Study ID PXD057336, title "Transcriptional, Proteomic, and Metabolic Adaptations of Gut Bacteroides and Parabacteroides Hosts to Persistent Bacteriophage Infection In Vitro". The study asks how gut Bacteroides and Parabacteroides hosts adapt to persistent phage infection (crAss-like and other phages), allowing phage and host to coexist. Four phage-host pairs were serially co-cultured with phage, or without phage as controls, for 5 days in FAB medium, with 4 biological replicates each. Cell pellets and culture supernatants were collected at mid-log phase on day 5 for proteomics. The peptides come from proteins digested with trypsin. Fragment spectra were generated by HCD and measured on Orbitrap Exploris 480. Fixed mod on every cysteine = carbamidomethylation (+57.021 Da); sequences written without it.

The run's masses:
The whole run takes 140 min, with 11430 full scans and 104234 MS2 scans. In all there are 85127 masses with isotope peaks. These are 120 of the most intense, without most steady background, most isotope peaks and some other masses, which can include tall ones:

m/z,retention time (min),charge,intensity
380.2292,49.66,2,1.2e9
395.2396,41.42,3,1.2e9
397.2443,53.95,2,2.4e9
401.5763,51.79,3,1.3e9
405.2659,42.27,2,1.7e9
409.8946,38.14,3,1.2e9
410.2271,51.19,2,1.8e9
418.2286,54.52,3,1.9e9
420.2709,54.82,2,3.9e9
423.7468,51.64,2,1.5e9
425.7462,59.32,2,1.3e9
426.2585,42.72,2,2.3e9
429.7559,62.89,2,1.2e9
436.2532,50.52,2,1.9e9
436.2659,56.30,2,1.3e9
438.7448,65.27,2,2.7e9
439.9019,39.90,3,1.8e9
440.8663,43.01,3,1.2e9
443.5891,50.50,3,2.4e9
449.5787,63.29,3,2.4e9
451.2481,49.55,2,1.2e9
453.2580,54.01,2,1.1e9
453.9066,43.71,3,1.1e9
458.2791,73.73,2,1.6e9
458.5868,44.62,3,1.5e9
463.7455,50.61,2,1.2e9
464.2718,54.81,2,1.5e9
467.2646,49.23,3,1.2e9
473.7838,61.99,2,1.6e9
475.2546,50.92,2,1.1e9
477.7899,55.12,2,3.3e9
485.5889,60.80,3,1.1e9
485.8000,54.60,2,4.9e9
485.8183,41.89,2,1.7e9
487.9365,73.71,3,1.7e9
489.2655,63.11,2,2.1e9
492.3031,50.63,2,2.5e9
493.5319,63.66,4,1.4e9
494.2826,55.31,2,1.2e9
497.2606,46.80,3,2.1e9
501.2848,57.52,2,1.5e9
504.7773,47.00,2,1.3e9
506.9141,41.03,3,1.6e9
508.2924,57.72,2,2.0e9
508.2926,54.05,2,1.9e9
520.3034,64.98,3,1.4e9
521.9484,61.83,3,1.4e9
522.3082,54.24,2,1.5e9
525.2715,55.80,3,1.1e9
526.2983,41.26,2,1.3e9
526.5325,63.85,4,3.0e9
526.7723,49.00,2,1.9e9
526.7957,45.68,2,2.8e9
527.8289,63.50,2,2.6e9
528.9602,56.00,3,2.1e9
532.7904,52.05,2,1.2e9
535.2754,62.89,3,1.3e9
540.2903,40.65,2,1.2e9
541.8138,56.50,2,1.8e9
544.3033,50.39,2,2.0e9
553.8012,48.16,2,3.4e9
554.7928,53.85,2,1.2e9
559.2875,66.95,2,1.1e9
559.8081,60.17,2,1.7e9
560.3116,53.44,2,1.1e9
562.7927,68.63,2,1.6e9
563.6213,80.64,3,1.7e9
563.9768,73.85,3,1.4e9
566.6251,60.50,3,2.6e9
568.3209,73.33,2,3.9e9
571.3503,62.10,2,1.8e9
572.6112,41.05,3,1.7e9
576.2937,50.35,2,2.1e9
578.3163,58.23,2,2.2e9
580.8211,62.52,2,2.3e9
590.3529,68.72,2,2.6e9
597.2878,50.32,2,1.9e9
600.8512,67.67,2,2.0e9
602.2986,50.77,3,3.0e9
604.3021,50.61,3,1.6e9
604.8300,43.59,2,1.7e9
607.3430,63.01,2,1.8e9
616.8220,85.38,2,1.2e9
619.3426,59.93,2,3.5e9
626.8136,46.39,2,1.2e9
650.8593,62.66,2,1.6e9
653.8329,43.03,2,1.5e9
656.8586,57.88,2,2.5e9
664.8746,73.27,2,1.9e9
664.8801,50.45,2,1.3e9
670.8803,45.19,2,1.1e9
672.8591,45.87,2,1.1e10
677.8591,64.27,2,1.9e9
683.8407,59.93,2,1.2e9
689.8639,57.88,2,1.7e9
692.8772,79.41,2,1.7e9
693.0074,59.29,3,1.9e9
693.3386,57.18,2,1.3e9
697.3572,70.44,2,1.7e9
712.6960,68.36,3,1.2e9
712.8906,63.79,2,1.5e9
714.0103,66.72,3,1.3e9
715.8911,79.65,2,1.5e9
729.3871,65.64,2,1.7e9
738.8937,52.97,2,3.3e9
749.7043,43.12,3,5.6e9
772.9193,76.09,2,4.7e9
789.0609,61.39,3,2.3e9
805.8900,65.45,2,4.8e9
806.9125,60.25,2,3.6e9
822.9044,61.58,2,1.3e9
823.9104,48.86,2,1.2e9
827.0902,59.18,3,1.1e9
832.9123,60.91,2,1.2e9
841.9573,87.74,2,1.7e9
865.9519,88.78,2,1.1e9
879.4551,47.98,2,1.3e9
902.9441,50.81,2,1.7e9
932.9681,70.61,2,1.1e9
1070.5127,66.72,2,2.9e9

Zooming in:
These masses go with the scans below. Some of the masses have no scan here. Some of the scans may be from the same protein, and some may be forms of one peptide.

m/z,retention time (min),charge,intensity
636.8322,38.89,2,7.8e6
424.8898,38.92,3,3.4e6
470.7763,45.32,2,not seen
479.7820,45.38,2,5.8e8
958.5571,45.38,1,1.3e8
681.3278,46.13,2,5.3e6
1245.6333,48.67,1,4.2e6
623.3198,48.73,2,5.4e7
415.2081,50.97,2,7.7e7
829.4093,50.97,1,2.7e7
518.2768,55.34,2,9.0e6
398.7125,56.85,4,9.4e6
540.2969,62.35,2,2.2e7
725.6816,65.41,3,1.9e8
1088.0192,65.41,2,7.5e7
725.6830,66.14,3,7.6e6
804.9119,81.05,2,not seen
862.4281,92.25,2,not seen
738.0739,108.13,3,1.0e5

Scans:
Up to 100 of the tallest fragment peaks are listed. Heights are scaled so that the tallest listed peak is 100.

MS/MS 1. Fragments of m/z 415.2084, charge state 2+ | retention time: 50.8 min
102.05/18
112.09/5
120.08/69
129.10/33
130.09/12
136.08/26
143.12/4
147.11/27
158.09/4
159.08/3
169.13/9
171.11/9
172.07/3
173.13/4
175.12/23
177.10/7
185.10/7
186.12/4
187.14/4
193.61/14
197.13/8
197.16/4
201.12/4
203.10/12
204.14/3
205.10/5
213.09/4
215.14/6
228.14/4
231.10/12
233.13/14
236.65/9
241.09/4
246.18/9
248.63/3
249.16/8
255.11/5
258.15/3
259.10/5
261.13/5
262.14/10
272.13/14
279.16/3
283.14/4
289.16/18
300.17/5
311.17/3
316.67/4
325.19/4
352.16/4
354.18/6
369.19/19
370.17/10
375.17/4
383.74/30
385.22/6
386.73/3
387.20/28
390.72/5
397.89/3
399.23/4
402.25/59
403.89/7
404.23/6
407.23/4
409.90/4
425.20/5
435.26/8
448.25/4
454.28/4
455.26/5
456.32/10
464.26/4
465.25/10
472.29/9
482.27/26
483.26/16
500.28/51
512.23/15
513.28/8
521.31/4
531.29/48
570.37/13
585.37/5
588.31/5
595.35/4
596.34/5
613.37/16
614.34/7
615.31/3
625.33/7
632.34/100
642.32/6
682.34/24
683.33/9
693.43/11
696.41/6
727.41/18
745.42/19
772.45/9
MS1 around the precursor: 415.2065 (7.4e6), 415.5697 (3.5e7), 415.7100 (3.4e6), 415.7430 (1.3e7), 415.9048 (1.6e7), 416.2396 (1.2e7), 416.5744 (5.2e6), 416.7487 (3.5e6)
Best match: FGISYDK
How sure: 0.99
Could also be: nothing close
From: Glycoside hydrolase (BILFYP9_00530, A0A6N2R960, Bacteroides intestinalis)
Fragment annotation: imm F = 120.08, y1-H2O+ = 129.10, y1-NH3+ = 130.09, imm Y = 136.08, y1+ = 147.11, a2+ = 177.10, b2+ = 205.10, int GIS = 258.15, y2+ = 262.14, b3-H2O+ = 300.17, b4-H2O+ = 387.20, y3+ = 425.20, y4+ = 512.23, y5+ = 625.33, y6+ = 682.34
Probable second peptide in the scan: KGNSLLTELNR [z=3] - y1+ = 175.12, b2+ = 186.12, y2+ = 289.16, y3+ = 402.25, b5+ = 500.28, y4+ = 531.29, b6+ = 613.37, y5+ = 632.34, y6+ = 745.42

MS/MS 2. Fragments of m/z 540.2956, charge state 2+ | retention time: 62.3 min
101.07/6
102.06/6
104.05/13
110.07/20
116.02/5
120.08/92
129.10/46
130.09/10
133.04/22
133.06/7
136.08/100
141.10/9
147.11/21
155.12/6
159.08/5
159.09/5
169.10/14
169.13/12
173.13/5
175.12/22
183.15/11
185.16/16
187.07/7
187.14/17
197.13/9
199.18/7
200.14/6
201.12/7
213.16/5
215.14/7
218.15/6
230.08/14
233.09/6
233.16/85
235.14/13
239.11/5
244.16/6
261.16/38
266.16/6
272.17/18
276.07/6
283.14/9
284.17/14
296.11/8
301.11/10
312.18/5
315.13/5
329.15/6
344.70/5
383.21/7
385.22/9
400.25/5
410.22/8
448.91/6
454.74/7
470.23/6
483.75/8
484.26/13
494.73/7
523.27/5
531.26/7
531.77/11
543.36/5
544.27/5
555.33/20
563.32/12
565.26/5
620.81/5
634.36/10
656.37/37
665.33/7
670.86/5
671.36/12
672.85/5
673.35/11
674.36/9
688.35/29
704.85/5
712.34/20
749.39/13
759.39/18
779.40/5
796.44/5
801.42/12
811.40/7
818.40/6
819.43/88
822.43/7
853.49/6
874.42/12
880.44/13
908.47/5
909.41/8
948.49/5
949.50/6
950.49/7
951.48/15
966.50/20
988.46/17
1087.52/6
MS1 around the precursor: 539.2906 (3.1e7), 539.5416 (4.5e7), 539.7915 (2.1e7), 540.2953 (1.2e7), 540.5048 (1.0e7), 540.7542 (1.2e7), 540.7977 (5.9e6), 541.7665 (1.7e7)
Best match: not identified
Seems to contain ions of: KLASYADCYVNDAFGTAHR [z=4] - y1+ = 175.12, y2+ = 312.18, y4+ = 484.26, b5+ = 563.32, b6+ = 634.36, y6+ = 688.35, b7+ = 749.39, y7+ = 759.39, y8+ = 874.42, b8+ = 909.41, y9+ = 988.46, y10+ = 1087.52

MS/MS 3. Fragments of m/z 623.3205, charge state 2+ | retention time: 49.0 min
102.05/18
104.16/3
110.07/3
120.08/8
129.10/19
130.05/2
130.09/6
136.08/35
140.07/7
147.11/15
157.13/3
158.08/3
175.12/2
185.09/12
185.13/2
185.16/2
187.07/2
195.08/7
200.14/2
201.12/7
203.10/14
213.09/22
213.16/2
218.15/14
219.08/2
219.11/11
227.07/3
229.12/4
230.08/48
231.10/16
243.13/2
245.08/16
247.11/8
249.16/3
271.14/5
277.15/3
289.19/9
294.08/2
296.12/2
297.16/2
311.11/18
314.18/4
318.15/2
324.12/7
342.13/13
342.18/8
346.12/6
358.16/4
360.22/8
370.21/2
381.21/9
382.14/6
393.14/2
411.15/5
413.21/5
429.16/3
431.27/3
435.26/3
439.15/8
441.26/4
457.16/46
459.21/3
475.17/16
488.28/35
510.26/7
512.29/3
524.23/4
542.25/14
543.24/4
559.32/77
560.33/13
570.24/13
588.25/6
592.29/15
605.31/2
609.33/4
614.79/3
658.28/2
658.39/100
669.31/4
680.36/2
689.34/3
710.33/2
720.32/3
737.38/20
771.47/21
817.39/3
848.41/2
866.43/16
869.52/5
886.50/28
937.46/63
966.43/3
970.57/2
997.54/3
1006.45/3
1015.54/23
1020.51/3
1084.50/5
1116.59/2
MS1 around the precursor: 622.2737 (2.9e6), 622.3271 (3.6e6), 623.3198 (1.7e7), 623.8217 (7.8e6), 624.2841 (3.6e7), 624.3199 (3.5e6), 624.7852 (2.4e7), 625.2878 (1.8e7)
Best match: ETEDIVAGAAAAK
How sure: 0.99
Could also be: nothing close
From: Glycoside hydrolase (BILFYP9_00530, A0A6N2R960, Bacteroides intestinalis)
Fragment annotation: a1+ = 102.05, y1-H2O+ = 129.10, y1-NH3+ = 130.09, y1+ = 147.11, int IV-CO = 185.16, y2-H2O+ = 200.14, y2-NH3+ = 201.12, a2+ = 203.10, b2-H2O+ = 213.09, int IV = 213.16, y2+ = 218.15, int ED-H2O = 227.07, int DI = 229.12, b2+ = 231.10, int ED = 245.08, int AGAA = 271.14, y3+ = 289.19, b3-H2O+ = 342.13, int TED = 346.12, int EDI = 358.16, y4+ = 360.22, b4-H2O+ = 457.16, int TEDI = 459.21, b4+ = 475.17, y6+ = 488.28, y7+ = 559.32, b5-H2O+ = 570.24, b5+ = 588.25, y8+ = 658.39, b6-H2O+ = 669.31, y9+ = 771.47, y10+ = 886.50, y11-H2O+ = 997.54, y11+ = 1015.54, y12+ = 1116.59
Probable second peptide in the scan: YM(ox)AEGAVEYAK [z=2] - b2+ = 311.11, y3+ = 381.21, b3+ = 382.14, y4+ = 510.26, y5+ = 609.33, y6+ = 680.36, y7+ = 737.38, y8+ = 866.43, y9+ = 937.46, y10+ = 1084.50

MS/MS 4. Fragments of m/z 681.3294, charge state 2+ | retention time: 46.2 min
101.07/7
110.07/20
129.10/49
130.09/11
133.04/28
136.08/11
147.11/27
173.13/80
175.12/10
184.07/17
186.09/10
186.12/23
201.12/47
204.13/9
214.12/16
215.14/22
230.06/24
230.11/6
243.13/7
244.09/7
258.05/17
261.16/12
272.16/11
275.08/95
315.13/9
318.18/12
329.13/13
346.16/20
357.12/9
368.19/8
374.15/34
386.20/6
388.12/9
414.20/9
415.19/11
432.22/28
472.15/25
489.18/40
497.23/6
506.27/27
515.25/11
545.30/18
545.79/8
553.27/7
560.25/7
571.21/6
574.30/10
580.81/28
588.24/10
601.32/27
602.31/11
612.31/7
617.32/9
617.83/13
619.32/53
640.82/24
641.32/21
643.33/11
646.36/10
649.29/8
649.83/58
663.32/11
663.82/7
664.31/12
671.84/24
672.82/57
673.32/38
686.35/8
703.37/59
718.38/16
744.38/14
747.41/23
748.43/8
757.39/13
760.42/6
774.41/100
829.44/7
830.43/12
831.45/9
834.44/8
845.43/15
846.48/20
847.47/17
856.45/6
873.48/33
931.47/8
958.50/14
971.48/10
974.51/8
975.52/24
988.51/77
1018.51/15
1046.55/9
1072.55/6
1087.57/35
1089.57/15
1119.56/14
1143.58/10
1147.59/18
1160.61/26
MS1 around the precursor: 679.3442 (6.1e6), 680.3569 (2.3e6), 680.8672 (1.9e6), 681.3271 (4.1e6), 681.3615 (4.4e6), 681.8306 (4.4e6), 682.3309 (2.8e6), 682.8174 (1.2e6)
Best match: CNVDVAGTINNGK
How sure: 0.99
Could also be: nothing close
From: Glycoside hydrolase (BILFYP9_00530, A0A6N2R960, Bacteroides intestinalis)
Fragment annotation: y1-H2O+ = 129.10, y1-NH3+ = 130.09, a1+ = 133.04, y1+ = 147.11, y2-H2O+ = 186.12, y2+ = 204.13, int NV = 214.12, int TI = 215.14, int AGT = 230.11, b2-NH3+ = 258.05, b2+ = 275.08, y3+ = 318.18, a3+ = 346.16, b3-NH3+ = 357.12, b3+ = 374.15, y4-NH3+ = 415.19, y4+ = 432.22, b4-NH3+ = 472.15, b4+ = 489.18, a5+ = 560.25, b5-NH3+ = 571.21, b5+ = 588.24, y6+ = 646.36, y7-NH3+ = 686.35, y7+ = 703.37, y8-NH3+ = 757.39, y8+ = 774.41, y9-NH3+ = 856.45, y9+ = 873.48, y10-NH3+ = 971.48, y10+ = 988.51, y11+ = 1087.57
Probable second peptide in the scan: SIANEVKPNFNK [z=2] - b2+ = 201.12, y2+ = 261.16, b3+ = 272.16, b4+ = 386.20, b5+ = 515.25, y5+ = 619.32, y6+ = 747.41, y7+ = 846.48, y8+ = 975.52, y9+ = 1089.57, y10+ = 1160.61

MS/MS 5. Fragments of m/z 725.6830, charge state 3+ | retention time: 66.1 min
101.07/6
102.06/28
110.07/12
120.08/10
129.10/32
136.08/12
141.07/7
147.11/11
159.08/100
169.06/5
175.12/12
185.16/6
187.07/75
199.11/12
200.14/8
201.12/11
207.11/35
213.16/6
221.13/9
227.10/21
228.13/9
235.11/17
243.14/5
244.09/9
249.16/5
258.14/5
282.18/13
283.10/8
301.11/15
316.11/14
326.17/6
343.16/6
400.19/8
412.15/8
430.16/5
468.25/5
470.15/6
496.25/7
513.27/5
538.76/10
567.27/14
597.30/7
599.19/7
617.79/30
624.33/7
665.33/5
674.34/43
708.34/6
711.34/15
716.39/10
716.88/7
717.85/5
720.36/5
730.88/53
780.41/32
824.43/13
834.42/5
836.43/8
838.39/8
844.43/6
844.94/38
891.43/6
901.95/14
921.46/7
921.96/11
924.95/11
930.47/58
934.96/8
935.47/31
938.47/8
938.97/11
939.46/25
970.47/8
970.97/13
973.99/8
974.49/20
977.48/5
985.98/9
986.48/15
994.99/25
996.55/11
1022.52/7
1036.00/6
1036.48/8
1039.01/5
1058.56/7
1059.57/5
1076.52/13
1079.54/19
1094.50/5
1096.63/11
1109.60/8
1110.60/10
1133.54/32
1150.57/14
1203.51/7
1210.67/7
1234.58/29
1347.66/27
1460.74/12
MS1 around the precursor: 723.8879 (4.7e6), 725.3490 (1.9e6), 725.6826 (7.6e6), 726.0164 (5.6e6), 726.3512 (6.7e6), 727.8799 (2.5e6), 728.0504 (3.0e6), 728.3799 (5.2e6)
Best match: DAEGNEVILTGHDINTSAYR
How sure: 0.99
Could also be: nothing close
From: Glycoside hydrolase (BILFYP9_00530, A0A6N2R960, Bacteroides intestinalis)
Fragment annotation: imm E = 102.06, imm H = 110.07, imm Y = 136.08, a2+ = 159.08, b2-H2O+ = 169.06, y1+ = 175.12, int VI-CO = 185.16, b2+ = 187.07, int IN-CO = 200.14, int AY-CO = 207.11, int VI = 213.16, int IN = 228.13, int AY = 235.11, int NE = 244.09, int EGN-H2O = 283.10, int EGN = 301.11, b3+ = 316.11, int NEV = 343.16, int GNEV = 400.19, int EGNE = 430.16, b5-NH3+ = 470.15, y4+ = 496.25, y9++ = 538.76, y10++ = 567.27, y5+ = 597.30, b6-NH3+ = 599.19, y11++ = 617.79, y12-H2O++ = 665.33, y12++ = 674.34, y6+ = 711.34, y13++ = 730.88, y14++ = 780.41, y7+ = 824.43, y15-NH3++ = 836.43, y15++ = 844.94, y16++ = 901.95, y17-NH3++ = 921.96, y17++ = 930.47, y8+ = 939.46, y18-H2O++ = 985.98, y18-NH3++ = 986.48, y18++ = 994.99, y9+ = 1076.52, y10+ = 1133.54, y11+ = 1234.58, y12+ = 1347.66, y13+ = 1460.74

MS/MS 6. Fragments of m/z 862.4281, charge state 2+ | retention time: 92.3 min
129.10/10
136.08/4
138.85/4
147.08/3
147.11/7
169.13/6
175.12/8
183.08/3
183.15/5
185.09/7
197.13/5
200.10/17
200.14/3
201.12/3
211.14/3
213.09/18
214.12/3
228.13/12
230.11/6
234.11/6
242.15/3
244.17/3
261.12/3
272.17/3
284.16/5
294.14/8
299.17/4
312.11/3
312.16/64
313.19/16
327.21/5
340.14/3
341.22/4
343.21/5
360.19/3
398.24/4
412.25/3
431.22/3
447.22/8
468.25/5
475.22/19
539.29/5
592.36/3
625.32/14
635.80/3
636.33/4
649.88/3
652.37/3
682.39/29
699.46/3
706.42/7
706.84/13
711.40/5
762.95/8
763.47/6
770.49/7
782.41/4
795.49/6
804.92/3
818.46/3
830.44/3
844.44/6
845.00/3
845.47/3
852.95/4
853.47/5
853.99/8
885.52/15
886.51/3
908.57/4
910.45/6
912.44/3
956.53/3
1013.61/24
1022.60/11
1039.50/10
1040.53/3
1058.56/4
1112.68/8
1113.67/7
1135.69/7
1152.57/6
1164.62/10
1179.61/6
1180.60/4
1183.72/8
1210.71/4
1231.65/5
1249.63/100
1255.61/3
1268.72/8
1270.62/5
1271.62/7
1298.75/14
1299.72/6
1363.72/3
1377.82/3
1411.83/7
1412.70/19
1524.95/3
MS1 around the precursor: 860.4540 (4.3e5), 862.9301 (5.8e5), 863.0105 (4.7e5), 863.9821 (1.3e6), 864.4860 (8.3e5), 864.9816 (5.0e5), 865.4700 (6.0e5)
Best match: DPVYPIEEELAGTYK
How sure: 0.99
Could also be: nothing close
From: Glycoside hydrolase (BILFYP9_00530, A0A6N2R960, Bacteroides intestinalis)
Fragment annotation: y1-H2O+ = 129.10, imm Y = 136.08, y1+ = 147.11, int PV-CO = 169.13, int PI-CO = 183.15, a2+ = 185.09, int PV = 197.13, int PI = 211.14, b2+ = 213.09, int AGT = 230.11, int LAG = 242.15, int YP = 261.12, a3+ = 284.16, b3-H2O+ = 294.14, b3+ = 312.16, int PVY = 360.19, y8-NH3++ = 447.22, y4+ = 468.25, b4+ = 475.22, y5+ = 539.29, y11++ = 625.32, y6+ = 652.37, y12++ = 706.84, y14++ = 804.92, y8+ = 910.45, y9+ = 1039.50, y10+ = 1152.57, y11+ = 1249.63, y12+ = 1412.70

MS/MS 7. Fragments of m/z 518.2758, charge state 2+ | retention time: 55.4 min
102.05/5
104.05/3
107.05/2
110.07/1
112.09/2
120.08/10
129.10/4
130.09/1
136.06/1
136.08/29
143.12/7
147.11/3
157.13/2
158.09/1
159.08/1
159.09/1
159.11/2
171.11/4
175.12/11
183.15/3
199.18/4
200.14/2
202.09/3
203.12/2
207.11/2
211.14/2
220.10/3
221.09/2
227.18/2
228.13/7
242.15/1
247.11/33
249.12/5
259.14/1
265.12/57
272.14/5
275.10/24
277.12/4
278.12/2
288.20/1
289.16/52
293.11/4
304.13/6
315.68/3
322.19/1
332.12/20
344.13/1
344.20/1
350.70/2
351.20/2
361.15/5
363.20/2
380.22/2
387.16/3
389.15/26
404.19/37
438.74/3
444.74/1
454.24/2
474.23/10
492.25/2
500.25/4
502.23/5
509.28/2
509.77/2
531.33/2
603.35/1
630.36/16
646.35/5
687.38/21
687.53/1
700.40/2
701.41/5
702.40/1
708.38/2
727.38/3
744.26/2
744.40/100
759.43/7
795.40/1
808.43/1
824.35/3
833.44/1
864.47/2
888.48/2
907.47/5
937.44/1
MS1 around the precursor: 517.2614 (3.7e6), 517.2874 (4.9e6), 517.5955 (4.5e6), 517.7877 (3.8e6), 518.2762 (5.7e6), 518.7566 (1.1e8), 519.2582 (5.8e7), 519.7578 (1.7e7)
Best match: FELDLKDR
How sure: 0.80
Could also be: EYILLDGGR, 0.15
From: Glycoside hydrolase (BILFYP9_00530, A0A6N2R960, Bacteroides intestinalis), if the peptide is right
Fragment annotation, assuming the first: imm E = 102.05, imm R-NH3 = 112.09, imm F = 120.08, y1-NH3+ = 158.09, y1+ = 175.12, a2+ = 249.12, y2-H2O+ = 272.14, b2+ = 277.12, y6++ = 380.22, y7++ = 444.74, p-NH3++ = 509.77, y4+ = 531.33, y5+ = 646.35, y6+ = 759.43, y7+ = 888.48
Probable second peptide in the scan: EYGGLLDNR [z=2] - y2+ = 289.16, b2+ = 293.11, y3+ = 404.19, y5+ = 630.36, y6+ = 687.38, y7+ = 744.40, y8+ = 907.47

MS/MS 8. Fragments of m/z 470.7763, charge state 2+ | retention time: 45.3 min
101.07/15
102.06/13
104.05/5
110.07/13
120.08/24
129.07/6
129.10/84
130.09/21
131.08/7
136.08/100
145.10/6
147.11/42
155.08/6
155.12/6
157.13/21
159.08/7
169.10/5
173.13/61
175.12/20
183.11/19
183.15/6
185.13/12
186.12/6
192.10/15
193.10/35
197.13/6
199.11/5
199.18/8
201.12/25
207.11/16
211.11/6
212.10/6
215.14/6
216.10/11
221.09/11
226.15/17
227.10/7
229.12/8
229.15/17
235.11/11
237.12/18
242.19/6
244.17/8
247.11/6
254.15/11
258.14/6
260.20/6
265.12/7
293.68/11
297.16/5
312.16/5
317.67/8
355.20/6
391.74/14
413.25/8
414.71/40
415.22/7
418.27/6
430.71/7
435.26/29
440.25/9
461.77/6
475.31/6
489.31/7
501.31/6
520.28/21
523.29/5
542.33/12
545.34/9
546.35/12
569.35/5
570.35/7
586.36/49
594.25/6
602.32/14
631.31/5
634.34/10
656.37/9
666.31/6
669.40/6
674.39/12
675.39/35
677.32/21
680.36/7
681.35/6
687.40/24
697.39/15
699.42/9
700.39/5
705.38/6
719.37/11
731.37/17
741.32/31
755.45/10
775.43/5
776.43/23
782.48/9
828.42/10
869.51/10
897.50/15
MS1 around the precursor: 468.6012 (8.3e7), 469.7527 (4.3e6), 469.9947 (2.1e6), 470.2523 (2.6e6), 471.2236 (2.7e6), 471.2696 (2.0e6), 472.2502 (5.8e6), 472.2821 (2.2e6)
Best match: ASIT(-h2o)PATGIK
How sure: 0.45
Could also be: AS(-h2o)ITPATGIK, 0.25
From: Glycoside hydrolase (BILFYP9_00530, A0A6N2R960, Bacteroides intestinalis), if the peptide is right
Fragment annotation, assuming the first: y1-H2O+ = 129.10, y1-NH3+ = 130.09, a2+ = 131.08, y1+ = 147.11, b2+ = 159.08, y2-H2O+ = 242.19, a3+ = 244.17, b3-H2O+ = 254.15, y2+ = 260.20, y6++ = 293.68, b4+ = 355.20, y8++ = 391.74, y4+ = 418.27, y9++ = 435.26, int PATGI = 440.25, p-H2O++ = 461.77, y5+ = 489.31, b6+ = 523.29, y6+ = 586.36, y7+ = 669.40, b8+ = 681.35, b9-H2O+ = 776.43, y8+ = 782.48, y9+ = 869.51

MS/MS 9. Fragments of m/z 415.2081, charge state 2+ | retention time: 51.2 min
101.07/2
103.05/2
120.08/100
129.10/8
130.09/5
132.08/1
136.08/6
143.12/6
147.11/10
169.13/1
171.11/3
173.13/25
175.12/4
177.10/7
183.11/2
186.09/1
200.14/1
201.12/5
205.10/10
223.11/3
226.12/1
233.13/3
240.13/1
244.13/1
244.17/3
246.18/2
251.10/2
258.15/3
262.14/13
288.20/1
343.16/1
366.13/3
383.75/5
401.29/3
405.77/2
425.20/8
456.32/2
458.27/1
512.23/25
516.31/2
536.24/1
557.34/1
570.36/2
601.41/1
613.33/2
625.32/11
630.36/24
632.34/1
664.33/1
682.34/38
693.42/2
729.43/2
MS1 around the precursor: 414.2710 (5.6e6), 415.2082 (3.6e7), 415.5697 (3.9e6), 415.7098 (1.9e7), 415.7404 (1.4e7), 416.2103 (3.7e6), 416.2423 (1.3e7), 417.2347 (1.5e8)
Same precursor as scan 1 and at about the same time. Recurring here: that scan's b2+, y1+, y2+, y3+, y4+, y5+ and y6+.
Best match: FGISYDK
How sure: 0.99
Could also be: nothing close
From: Glycoside hydrolase (BILFYP9_00530, A0A6N2R960, Bacteroides intestinalis)
Fragment annotation: imm F = 120.08, y1-H2O+ = 129.10, y1-NH3+ = 130.09, imm Y = 136.08, int GI-CO = 143.12, y1+ = 147.11, int GI = 171.11, a2+ = 177.10, b2+ = 205.10, int SY-CO = 223.11, int GIS-H2O = 240.13, y2-H2O+ = 244.13, int SY = 251.10, int GIS = 258.15, y2+ = 262.14, int SYD = 366.13, y3+ = 425.20, y4+ = 512.23, y5+ = 625.32, y6-H2O+ = 664.33, y6+ = 682.34
Probable second peptide in the scan: TVNDLLR [z=2] - y1+ = 175.12, b2+ = 201.12, y2+ = 288.20, y3+ = 401.29, y4+ = 516.31, y5+ = 630.36, y6+ = 729.43

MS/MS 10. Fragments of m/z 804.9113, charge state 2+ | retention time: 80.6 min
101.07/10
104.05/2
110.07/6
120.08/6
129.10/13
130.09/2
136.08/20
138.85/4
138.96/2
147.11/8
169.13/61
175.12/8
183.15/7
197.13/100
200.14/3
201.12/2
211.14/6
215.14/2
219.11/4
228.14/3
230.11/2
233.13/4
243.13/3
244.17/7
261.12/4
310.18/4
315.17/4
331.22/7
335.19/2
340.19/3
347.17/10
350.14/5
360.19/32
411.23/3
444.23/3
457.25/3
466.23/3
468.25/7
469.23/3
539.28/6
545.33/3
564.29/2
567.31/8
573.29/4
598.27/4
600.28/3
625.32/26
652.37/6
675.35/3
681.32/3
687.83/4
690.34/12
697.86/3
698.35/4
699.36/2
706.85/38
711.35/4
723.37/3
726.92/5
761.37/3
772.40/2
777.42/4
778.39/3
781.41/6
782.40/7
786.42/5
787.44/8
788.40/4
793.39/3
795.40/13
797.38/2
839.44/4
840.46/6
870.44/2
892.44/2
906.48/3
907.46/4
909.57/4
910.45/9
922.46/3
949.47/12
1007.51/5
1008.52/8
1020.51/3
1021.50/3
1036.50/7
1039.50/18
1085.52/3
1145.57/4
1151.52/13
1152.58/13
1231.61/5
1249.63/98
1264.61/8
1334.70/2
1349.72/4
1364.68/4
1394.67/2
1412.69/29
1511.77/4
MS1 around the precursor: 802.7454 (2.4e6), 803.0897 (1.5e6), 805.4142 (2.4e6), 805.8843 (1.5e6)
Relative to scan 6, this peptide measures about 115.03 Da lighter. The peaks in common include scan 6's y6+, y8+, y9+, y10+, y11+, y11++, y12+ and y12++. Moved by the same mass: that scan's b3+ to 197.13 (b2+ here), b4+ to 360.19 (b3+ here).
Best match: PVYPIEEELAGTYK
How sure: 0.99
Could also be: nothing close
From: Glycoside hydrolase (BILFYP9_00530, A0A6N2R960, Bacteroides intestinalis)
Fragment annotation: y1-H2O+ = 129.10, y1-NH3+ = 130.09, imm Y = 136.08, y1+ = 147.11, a2+ = 169.13, int PI-CO = 183.15, b2+ = 197.13, int PI = 211.14, int IE-CO = 215.14, int AGT = 230.11, int YP-CO = 233.13, int IE = 243.13, int YP = 261.12, y2+ = 310.18, int PIE = 340.19, b3+ = 360.19, y3+ = 411.23, b4+ = 457.25, y4+ = 468.25, y5+ = 539.28, int PIEEE = 598.27, y11++ = 625.32, y6+ = 652.37, y12++ = 706.85, int PIEEEL = 711.35, y7+ = 781.41, y8-H2O+ = 892.44, y8+ = 910.45, y9+ = 1039.50, y10+ = 1152.58, y11-H2O+ = 1231.61, y11+ = 1249.63, y12-H2O+ = 1394.67, y12+ = 1412.69, y13+ = 1511.77

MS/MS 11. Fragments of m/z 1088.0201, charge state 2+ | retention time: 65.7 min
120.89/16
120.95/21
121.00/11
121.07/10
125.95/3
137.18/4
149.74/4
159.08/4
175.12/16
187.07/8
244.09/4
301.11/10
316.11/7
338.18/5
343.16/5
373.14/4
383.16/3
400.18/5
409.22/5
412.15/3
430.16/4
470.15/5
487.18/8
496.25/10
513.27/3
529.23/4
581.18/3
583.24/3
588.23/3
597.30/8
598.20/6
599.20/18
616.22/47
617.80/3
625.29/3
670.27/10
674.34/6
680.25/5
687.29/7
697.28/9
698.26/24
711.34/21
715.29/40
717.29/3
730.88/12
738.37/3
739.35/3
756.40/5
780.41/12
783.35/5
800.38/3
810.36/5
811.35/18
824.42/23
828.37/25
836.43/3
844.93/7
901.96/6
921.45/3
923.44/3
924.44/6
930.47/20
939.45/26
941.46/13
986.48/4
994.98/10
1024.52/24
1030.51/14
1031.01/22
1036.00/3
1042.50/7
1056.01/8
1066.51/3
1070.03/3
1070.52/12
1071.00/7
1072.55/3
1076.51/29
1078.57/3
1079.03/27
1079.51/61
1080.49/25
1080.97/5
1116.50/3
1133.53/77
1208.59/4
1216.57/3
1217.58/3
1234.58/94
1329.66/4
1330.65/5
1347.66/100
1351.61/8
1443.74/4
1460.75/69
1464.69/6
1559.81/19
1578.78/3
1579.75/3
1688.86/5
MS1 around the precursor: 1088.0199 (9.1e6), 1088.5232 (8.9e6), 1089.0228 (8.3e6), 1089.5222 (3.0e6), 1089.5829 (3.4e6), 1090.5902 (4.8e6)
The same neutral mass as scan 5, at another charge and at about the same time. Recurring here: scan 5's y12++, y13+, y13++, y14++, y15++, y16++, y17++ and y18++.
Best match: DAEGNEVILTGHDINTSAYR
How sure: 0.99
Could also be: nothing close
From: Glycoside hydrolase (BILFYP9_00530, A0A6N2R960, Bacteroides intestinalis)
Fragment annotation: a2+ = 159.08, y1+ = 175.12, b2+ = 187.07, int NE = 244.09, int EGN = 301.11, b3+ = 316.11, y2+ = 338.18, int NEV = 343.16, b4+ = 373.14, int GNEV = 400.18, y3+ = 409.22, int EGNE = 430.16, b5-NH3+ = 470.15, b5+ = 487.18, y4+ = 496.25, y5+ = 597.30, b6-NH3+ = 599.20, b6+ = 616.22, y11++ = 617.80, y12++ = 674.34, a7+ = 687.29, b7-H2O+ = 697.28, b7-NH3+ = 698.26, y6+ = 711.34, b7+ = 715.29, y13++ = 730.88, y14++ = 780.41, a8+ = 800.38, b8-H2O+ = 810.36, b8-NH3+ = 811.35, y7+ = 824.42, b8+ = 828.37, y15++ = 844.93, y16++ = 901.96, y8-H2O+ = 921.45, b9-H2O+ = 923.44, b9-NH3+ = 924.44, y17++ = 930.47, y8+ = 939.45, b9+ = 941.46, y18-NH3++ = 986.48, y18++ = 994.98, y19++ = 1030.51, y19++ isotope = 1031.01, b10+ = 1042.50, y9+ = 1076.51, p-NH3++ = 1079.51, y10-NH3+ = 1116.50, y10+ = 1133.53, y11-H2O+ = 1216.57, y11-H2O+ isotope = 1217.58, y11+ = 1234.58, y12-H2O+ = 1329.66, y12-NH3+ = 1330.65, y12+ = 1347.66, b13+ = 1351.61, y13+ = 1460.75, b14+ = 1464.69, y14+ = 1559.81, y15+ = 1688.86

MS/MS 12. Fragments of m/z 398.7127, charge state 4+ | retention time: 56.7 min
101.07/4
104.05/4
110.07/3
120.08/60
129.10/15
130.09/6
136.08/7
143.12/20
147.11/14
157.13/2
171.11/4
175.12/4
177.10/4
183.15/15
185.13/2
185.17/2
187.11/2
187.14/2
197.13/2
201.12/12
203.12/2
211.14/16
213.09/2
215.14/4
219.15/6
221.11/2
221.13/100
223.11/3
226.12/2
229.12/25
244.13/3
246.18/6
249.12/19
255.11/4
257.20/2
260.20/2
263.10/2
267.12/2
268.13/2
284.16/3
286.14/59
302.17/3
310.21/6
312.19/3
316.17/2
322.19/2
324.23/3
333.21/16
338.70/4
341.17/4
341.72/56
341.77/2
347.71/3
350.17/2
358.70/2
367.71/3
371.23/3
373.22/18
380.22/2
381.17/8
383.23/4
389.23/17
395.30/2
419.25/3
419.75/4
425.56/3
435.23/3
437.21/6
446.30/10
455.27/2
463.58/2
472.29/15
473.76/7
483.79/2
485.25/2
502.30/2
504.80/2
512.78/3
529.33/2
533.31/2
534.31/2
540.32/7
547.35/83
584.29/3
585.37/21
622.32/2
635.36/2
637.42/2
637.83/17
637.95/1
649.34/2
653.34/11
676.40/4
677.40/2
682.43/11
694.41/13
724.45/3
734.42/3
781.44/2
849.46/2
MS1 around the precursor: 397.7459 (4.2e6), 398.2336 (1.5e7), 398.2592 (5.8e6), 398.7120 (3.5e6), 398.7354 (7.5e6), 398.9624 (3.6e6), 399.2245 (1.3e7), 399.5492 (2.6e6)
Best match: FGISYDKKPAYFR
How sure: 0.90
Could also be: nothing close
From: Glycoside hydrolase (BILFYP9_00530, A0A6N2R960, Bacteroides intestinalis)
Fragment annotation: imm F = 120.08, imm Y = 136.08, y1+ = 175.12, a2+ = 177.10, y2+ = 322.19, y10+++ = 425.56, y7++ = 455.27, y3+ = 485.25, y8++ = 512.78, y10++ = 637.83, y5+ = 653.34, y6+ = 781.44

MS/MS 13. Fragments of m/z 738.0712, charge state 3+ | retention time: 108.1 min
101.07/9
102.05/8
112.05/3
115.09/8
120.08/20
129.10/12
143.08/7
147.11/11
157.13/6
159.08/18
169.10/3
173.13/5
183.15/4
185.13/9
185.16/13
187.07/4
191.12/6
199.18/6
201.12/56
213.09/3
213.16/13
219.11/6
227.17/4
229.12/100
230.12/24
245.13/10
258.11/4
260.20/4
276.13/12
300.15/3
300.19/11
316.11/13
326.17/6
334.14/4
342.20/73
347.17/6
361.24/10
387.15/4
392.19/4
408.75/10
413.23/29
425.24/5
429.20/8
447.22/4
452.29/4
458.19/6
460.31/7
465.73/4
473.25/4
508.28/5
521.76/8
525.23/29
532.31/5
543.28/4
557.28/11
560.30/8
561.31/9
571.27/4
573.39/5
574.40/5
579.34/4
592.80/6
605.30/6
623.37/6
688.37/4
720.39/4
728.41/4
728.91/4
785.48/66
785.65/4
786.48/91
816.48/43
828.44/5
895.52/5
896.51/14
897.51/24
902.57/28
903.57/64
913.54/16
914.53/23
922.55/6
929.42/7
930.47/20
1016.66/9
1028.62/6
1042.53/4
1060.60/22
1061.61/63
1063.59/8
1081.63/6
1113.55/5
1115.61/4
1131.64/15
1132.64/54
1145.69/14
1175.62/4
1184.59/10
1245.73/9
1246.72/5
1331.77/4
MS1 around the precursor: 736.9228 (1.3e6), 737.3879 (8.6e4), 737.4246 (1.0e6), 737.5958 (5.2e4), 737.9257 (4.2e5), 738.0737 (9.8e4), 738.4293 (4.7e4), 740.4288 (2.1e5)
Best match: VIDGATNEELAALVPTIAISSK
How sure: 0.90
Could also be: nothing close
From: Glycoside hydrolase (BILFYP9_00530, A0A6N2R960, Bacteroides intestinalis)
Fragment annotation: imm E = 102.05, y1-H2O+ = 129.10, y1+ = 147.11, a2+ = 185.16, b2+ = 213.16, a3+ = 300.19, y8++ = 408.75, y8+ = 816.48, b9+ = 929.42, y10+ = 1028.62, b11+ = 1113.55, b12+ = 1184.59
Probable second peptide in the scan: DLLAFQPDIVTIK [z=2] - b2+ = 229.12, y2+ = 260.20, b3+ = 342.20, y3+ = 361.24, y4+ = 460.31, b5+ = 560.30, y5+ = 573.39, y7+ = 785.48, y8+ = 913.54, y9+ = 1060.60, y10+ = 1131.64

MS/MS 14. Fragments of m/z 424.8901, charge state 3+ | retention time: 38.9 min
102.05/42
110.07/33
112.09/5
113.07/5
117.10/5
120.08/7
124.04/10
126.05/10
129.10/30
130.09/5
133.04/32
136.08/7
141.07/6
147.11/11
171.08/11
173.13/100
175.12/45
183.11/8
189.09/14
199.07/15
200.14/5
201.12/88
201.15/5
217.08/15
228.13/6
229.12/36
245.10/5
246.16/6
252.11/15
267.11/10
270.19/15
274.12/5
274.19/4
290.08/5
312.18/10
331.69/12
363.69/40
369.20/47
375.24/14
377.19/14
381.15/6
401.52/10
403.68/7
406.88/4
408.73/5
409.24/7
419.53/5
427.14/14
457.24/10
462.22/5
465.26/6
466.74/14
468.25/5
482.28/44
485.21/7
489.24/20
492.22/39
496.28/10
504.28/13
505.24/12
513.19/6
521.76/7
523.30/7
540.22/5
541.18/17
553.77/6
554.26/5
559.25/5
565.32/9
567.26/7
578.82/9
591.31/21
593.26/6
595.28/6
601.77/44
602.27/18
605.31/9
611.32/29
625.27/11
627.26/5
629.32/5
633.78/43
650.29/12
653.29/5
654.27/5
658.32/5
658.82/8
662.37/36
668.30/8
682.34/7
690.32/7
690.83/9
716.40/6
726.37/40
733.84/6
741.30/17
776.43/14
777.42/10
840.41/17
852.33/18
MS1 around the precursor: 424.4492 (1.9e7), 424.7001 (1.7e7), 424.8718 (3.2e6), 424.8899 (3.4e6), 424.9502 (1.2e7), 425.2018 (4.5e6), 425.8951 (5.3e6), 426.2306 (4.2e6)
Best match: RLPEDASETVR
How sure: 0.90
Could also be: nothing close
From: Alanine--tRNA ligase (alaS_1, A0A6N2UP18, Bacteroides intestinalis)
Fragment annotation: imm E = 102.05, imm R-NH3 = 112.09, y1+ = 175.12, b2+ = 270.19, y2+ = 274.19, y3+ = 375.24, b4+ = 496.28, y4+ = 504.28, y5+ = 591.31, b5+ = 611.32, b6+ = 682.34
Probable second peptide in the scan: VESLCEHNPM(ox)LGHR [z=4] - b2+ = 229.12, y2+ = 312.18, y3+ = 369.20, y4+ = 482.28, y5+ = 629.32, y6+ = 726.37, y7+ = 840.41

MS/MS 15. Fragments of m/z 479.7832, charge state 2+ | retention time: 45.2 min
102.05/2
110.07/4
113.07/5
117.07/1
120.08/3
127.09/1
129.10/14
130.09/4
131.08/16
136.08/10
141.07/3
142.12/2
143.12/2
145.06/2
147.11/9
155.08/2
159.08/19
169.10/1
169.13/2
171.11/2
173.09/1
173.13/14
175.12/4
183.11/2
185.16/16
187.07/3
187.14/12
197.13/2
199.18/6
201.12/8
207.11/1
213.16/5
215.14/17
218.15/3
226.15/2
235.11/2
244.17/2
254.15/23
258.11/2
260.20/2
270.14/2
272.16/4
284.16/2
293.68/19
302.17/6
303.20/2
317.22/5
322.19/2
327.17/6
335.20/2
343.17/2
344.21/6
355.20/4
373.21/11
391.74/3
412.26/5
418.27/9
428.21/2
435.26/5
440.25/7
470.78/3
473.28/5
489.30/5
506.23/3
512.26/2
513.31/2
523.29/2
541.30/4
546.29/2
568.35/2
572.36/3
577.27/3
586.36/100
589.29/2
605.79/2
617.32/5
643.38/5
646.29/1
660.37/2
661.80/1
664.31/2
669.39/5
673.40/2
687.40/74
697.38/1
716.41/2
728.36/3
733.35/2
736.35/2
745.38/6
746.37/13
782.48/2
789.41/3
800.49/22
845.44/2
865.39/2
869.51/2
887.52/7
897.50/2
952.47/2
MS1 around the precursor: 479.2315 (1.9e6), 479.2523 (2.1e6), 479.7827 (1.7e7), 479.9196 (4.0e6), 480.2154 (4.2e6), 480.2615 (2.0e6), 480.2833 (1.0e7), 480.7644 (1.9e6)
Best match: ASITPATGIK
How sure: 0.99
Could also be: nothing close
From: Glycoside hydrolase (BILFYP9_00530, A0A6N2R960, Bacteroides intestinalis)
Fragment annotation: y1-H2O+ = 129.10, y1-NH3+ = 130.09, a2+ = 131.08, b2-H2O+ = 141.07, int GI-CO = 143.12, y1+ = 147.11, b2+ = 159.08, int PA = 169.10, int GI = 171.11, int SI-CO = 173.13, int SI-H2O = 183.11, int IT-CO = 187.14, int IT-H2O = 197.13, int SI = 201.12, int IT = 215.14, a3+ = 244.17, b3-H2O+ = 254.15, y2+ = 260.20, int TPA = 270.14, b3+ = 272.16, int SIT-H2O = 284.16, y6++ = 293.68, int SIT = 302.17, y3+ = 317.22, int PATG = 327.17, y7-H2O++ = 335.20, y7++ = 344.21, b4-H2O+ = 355.20, b4+ = 373.21, y8-H2O++ = 391.74, y4+ = 418.27, y9-H2O++ = 435.26, int PATGI = 440.25, p-H2O++ = 470.78, y5+ = 489.30, b6-H2O+ = 523.29, b6+ = 541.30, y6-H2O+ = 568.35, y6+ = 586.36, y7-H2O+ = 669.39, y7+ = 687.40, y8-H2O+ = 782.48, y8+ = 800.49, y9-H2O+ = 869.51, y9+ = 887.52
Probable second peptide in the scan: RADYASTTVNIAR [z=3] - y1+ = 175.12, y4+ = 473.28, b4+ = 506.23, b5+ = 577.27, b6+ = 664.31

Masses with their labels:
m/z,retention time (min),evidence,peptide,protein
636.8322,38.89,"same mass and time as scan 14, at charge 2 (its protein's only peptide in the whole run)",RLPEDASETVR,Alanine--tRNA ligase (A0A6N2UP18) (rests on one peptide)
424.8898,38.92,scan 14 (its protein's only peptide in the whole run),RLPEDASETVR,Alanine--tRNA ligase (A0A6N2UP18) (rests on one peptide)
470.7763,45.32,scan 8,ASIT(-h2o)PATGIK (only a guess),"Glycoside hydrolase (A0A6N2R960), if the peptide is right"
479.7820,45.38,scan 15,ASITPATGIK,Glycoside hydrolase (A0A6N2R960)
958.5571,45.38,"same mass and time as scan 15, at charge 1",ASITPATGIK,Glycoside hydrolase (A0A6N2R960)
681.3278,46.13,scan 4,CNVDVAGTINNGK,Glycoside hydrolase (A0A6N2R960)
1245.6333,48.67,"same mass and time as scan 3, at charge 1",ETEDIVAGAAAAK,Glycoside hydrolase (A0A6N2R960)
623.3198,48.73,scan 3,ETEDIVAGAAAAK,Glycoside hydrolase (A0A6N2R960)
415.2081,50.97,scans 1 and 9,FGISYDK,Glycoside hydrolase (A0A6N2R960)
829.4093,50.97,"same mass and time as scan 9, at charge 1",FGISYDK,Glycoside hydrolase (A0A6N2R960)
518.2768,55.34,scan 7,FELDLKDR (uncertain),"Glycoside hydrolase (A0A6N2R960), if the peptide is right"
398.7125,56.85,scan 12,FGISYDKKPAYFR,Glycoside hydrolase (A0A6N2R960)
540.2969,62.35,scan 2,unknown,-
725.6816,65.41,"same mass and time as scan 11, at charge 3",DAEGNEVILTGHDINTSAYR,Glycoside hydrolase (A0A6N2R960)
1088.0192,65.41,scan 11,DAEGNEVILTGHDINTSAYR,Glycoside hydrolase (A0A6N2R960)
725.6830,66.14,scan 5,DAEGNEVILTGHDINTSAYR,Glycoside hydrolase (A0A6N2R960)
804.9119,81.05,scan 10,PVYPIEEELAGTYK,Glycoside hydrolase (A0A6N2R960)
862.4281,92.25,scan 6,DPVYPIEEELAGTYK,Glycoside hydrolase (A0A6N2R960)
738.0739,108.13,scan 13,VIDGATNEELAALVPTIAISSK,Glycoside hydrolase (A0A6N2R960)

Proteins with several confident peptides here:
- Scans 1, 3, 4, 5, 6, 9, 10, 11, 12, 13 and 15: 9 peptides of Glycoside hydrolase (BILFYP9_00530, A0A6N2R960, Bacteroides intestinalis). These scans cover residues 26-40, 116-128, 191-222, 302-314, 354-366 and 410-429 of its 498 residues. Scans 7 and 8 may belong here too.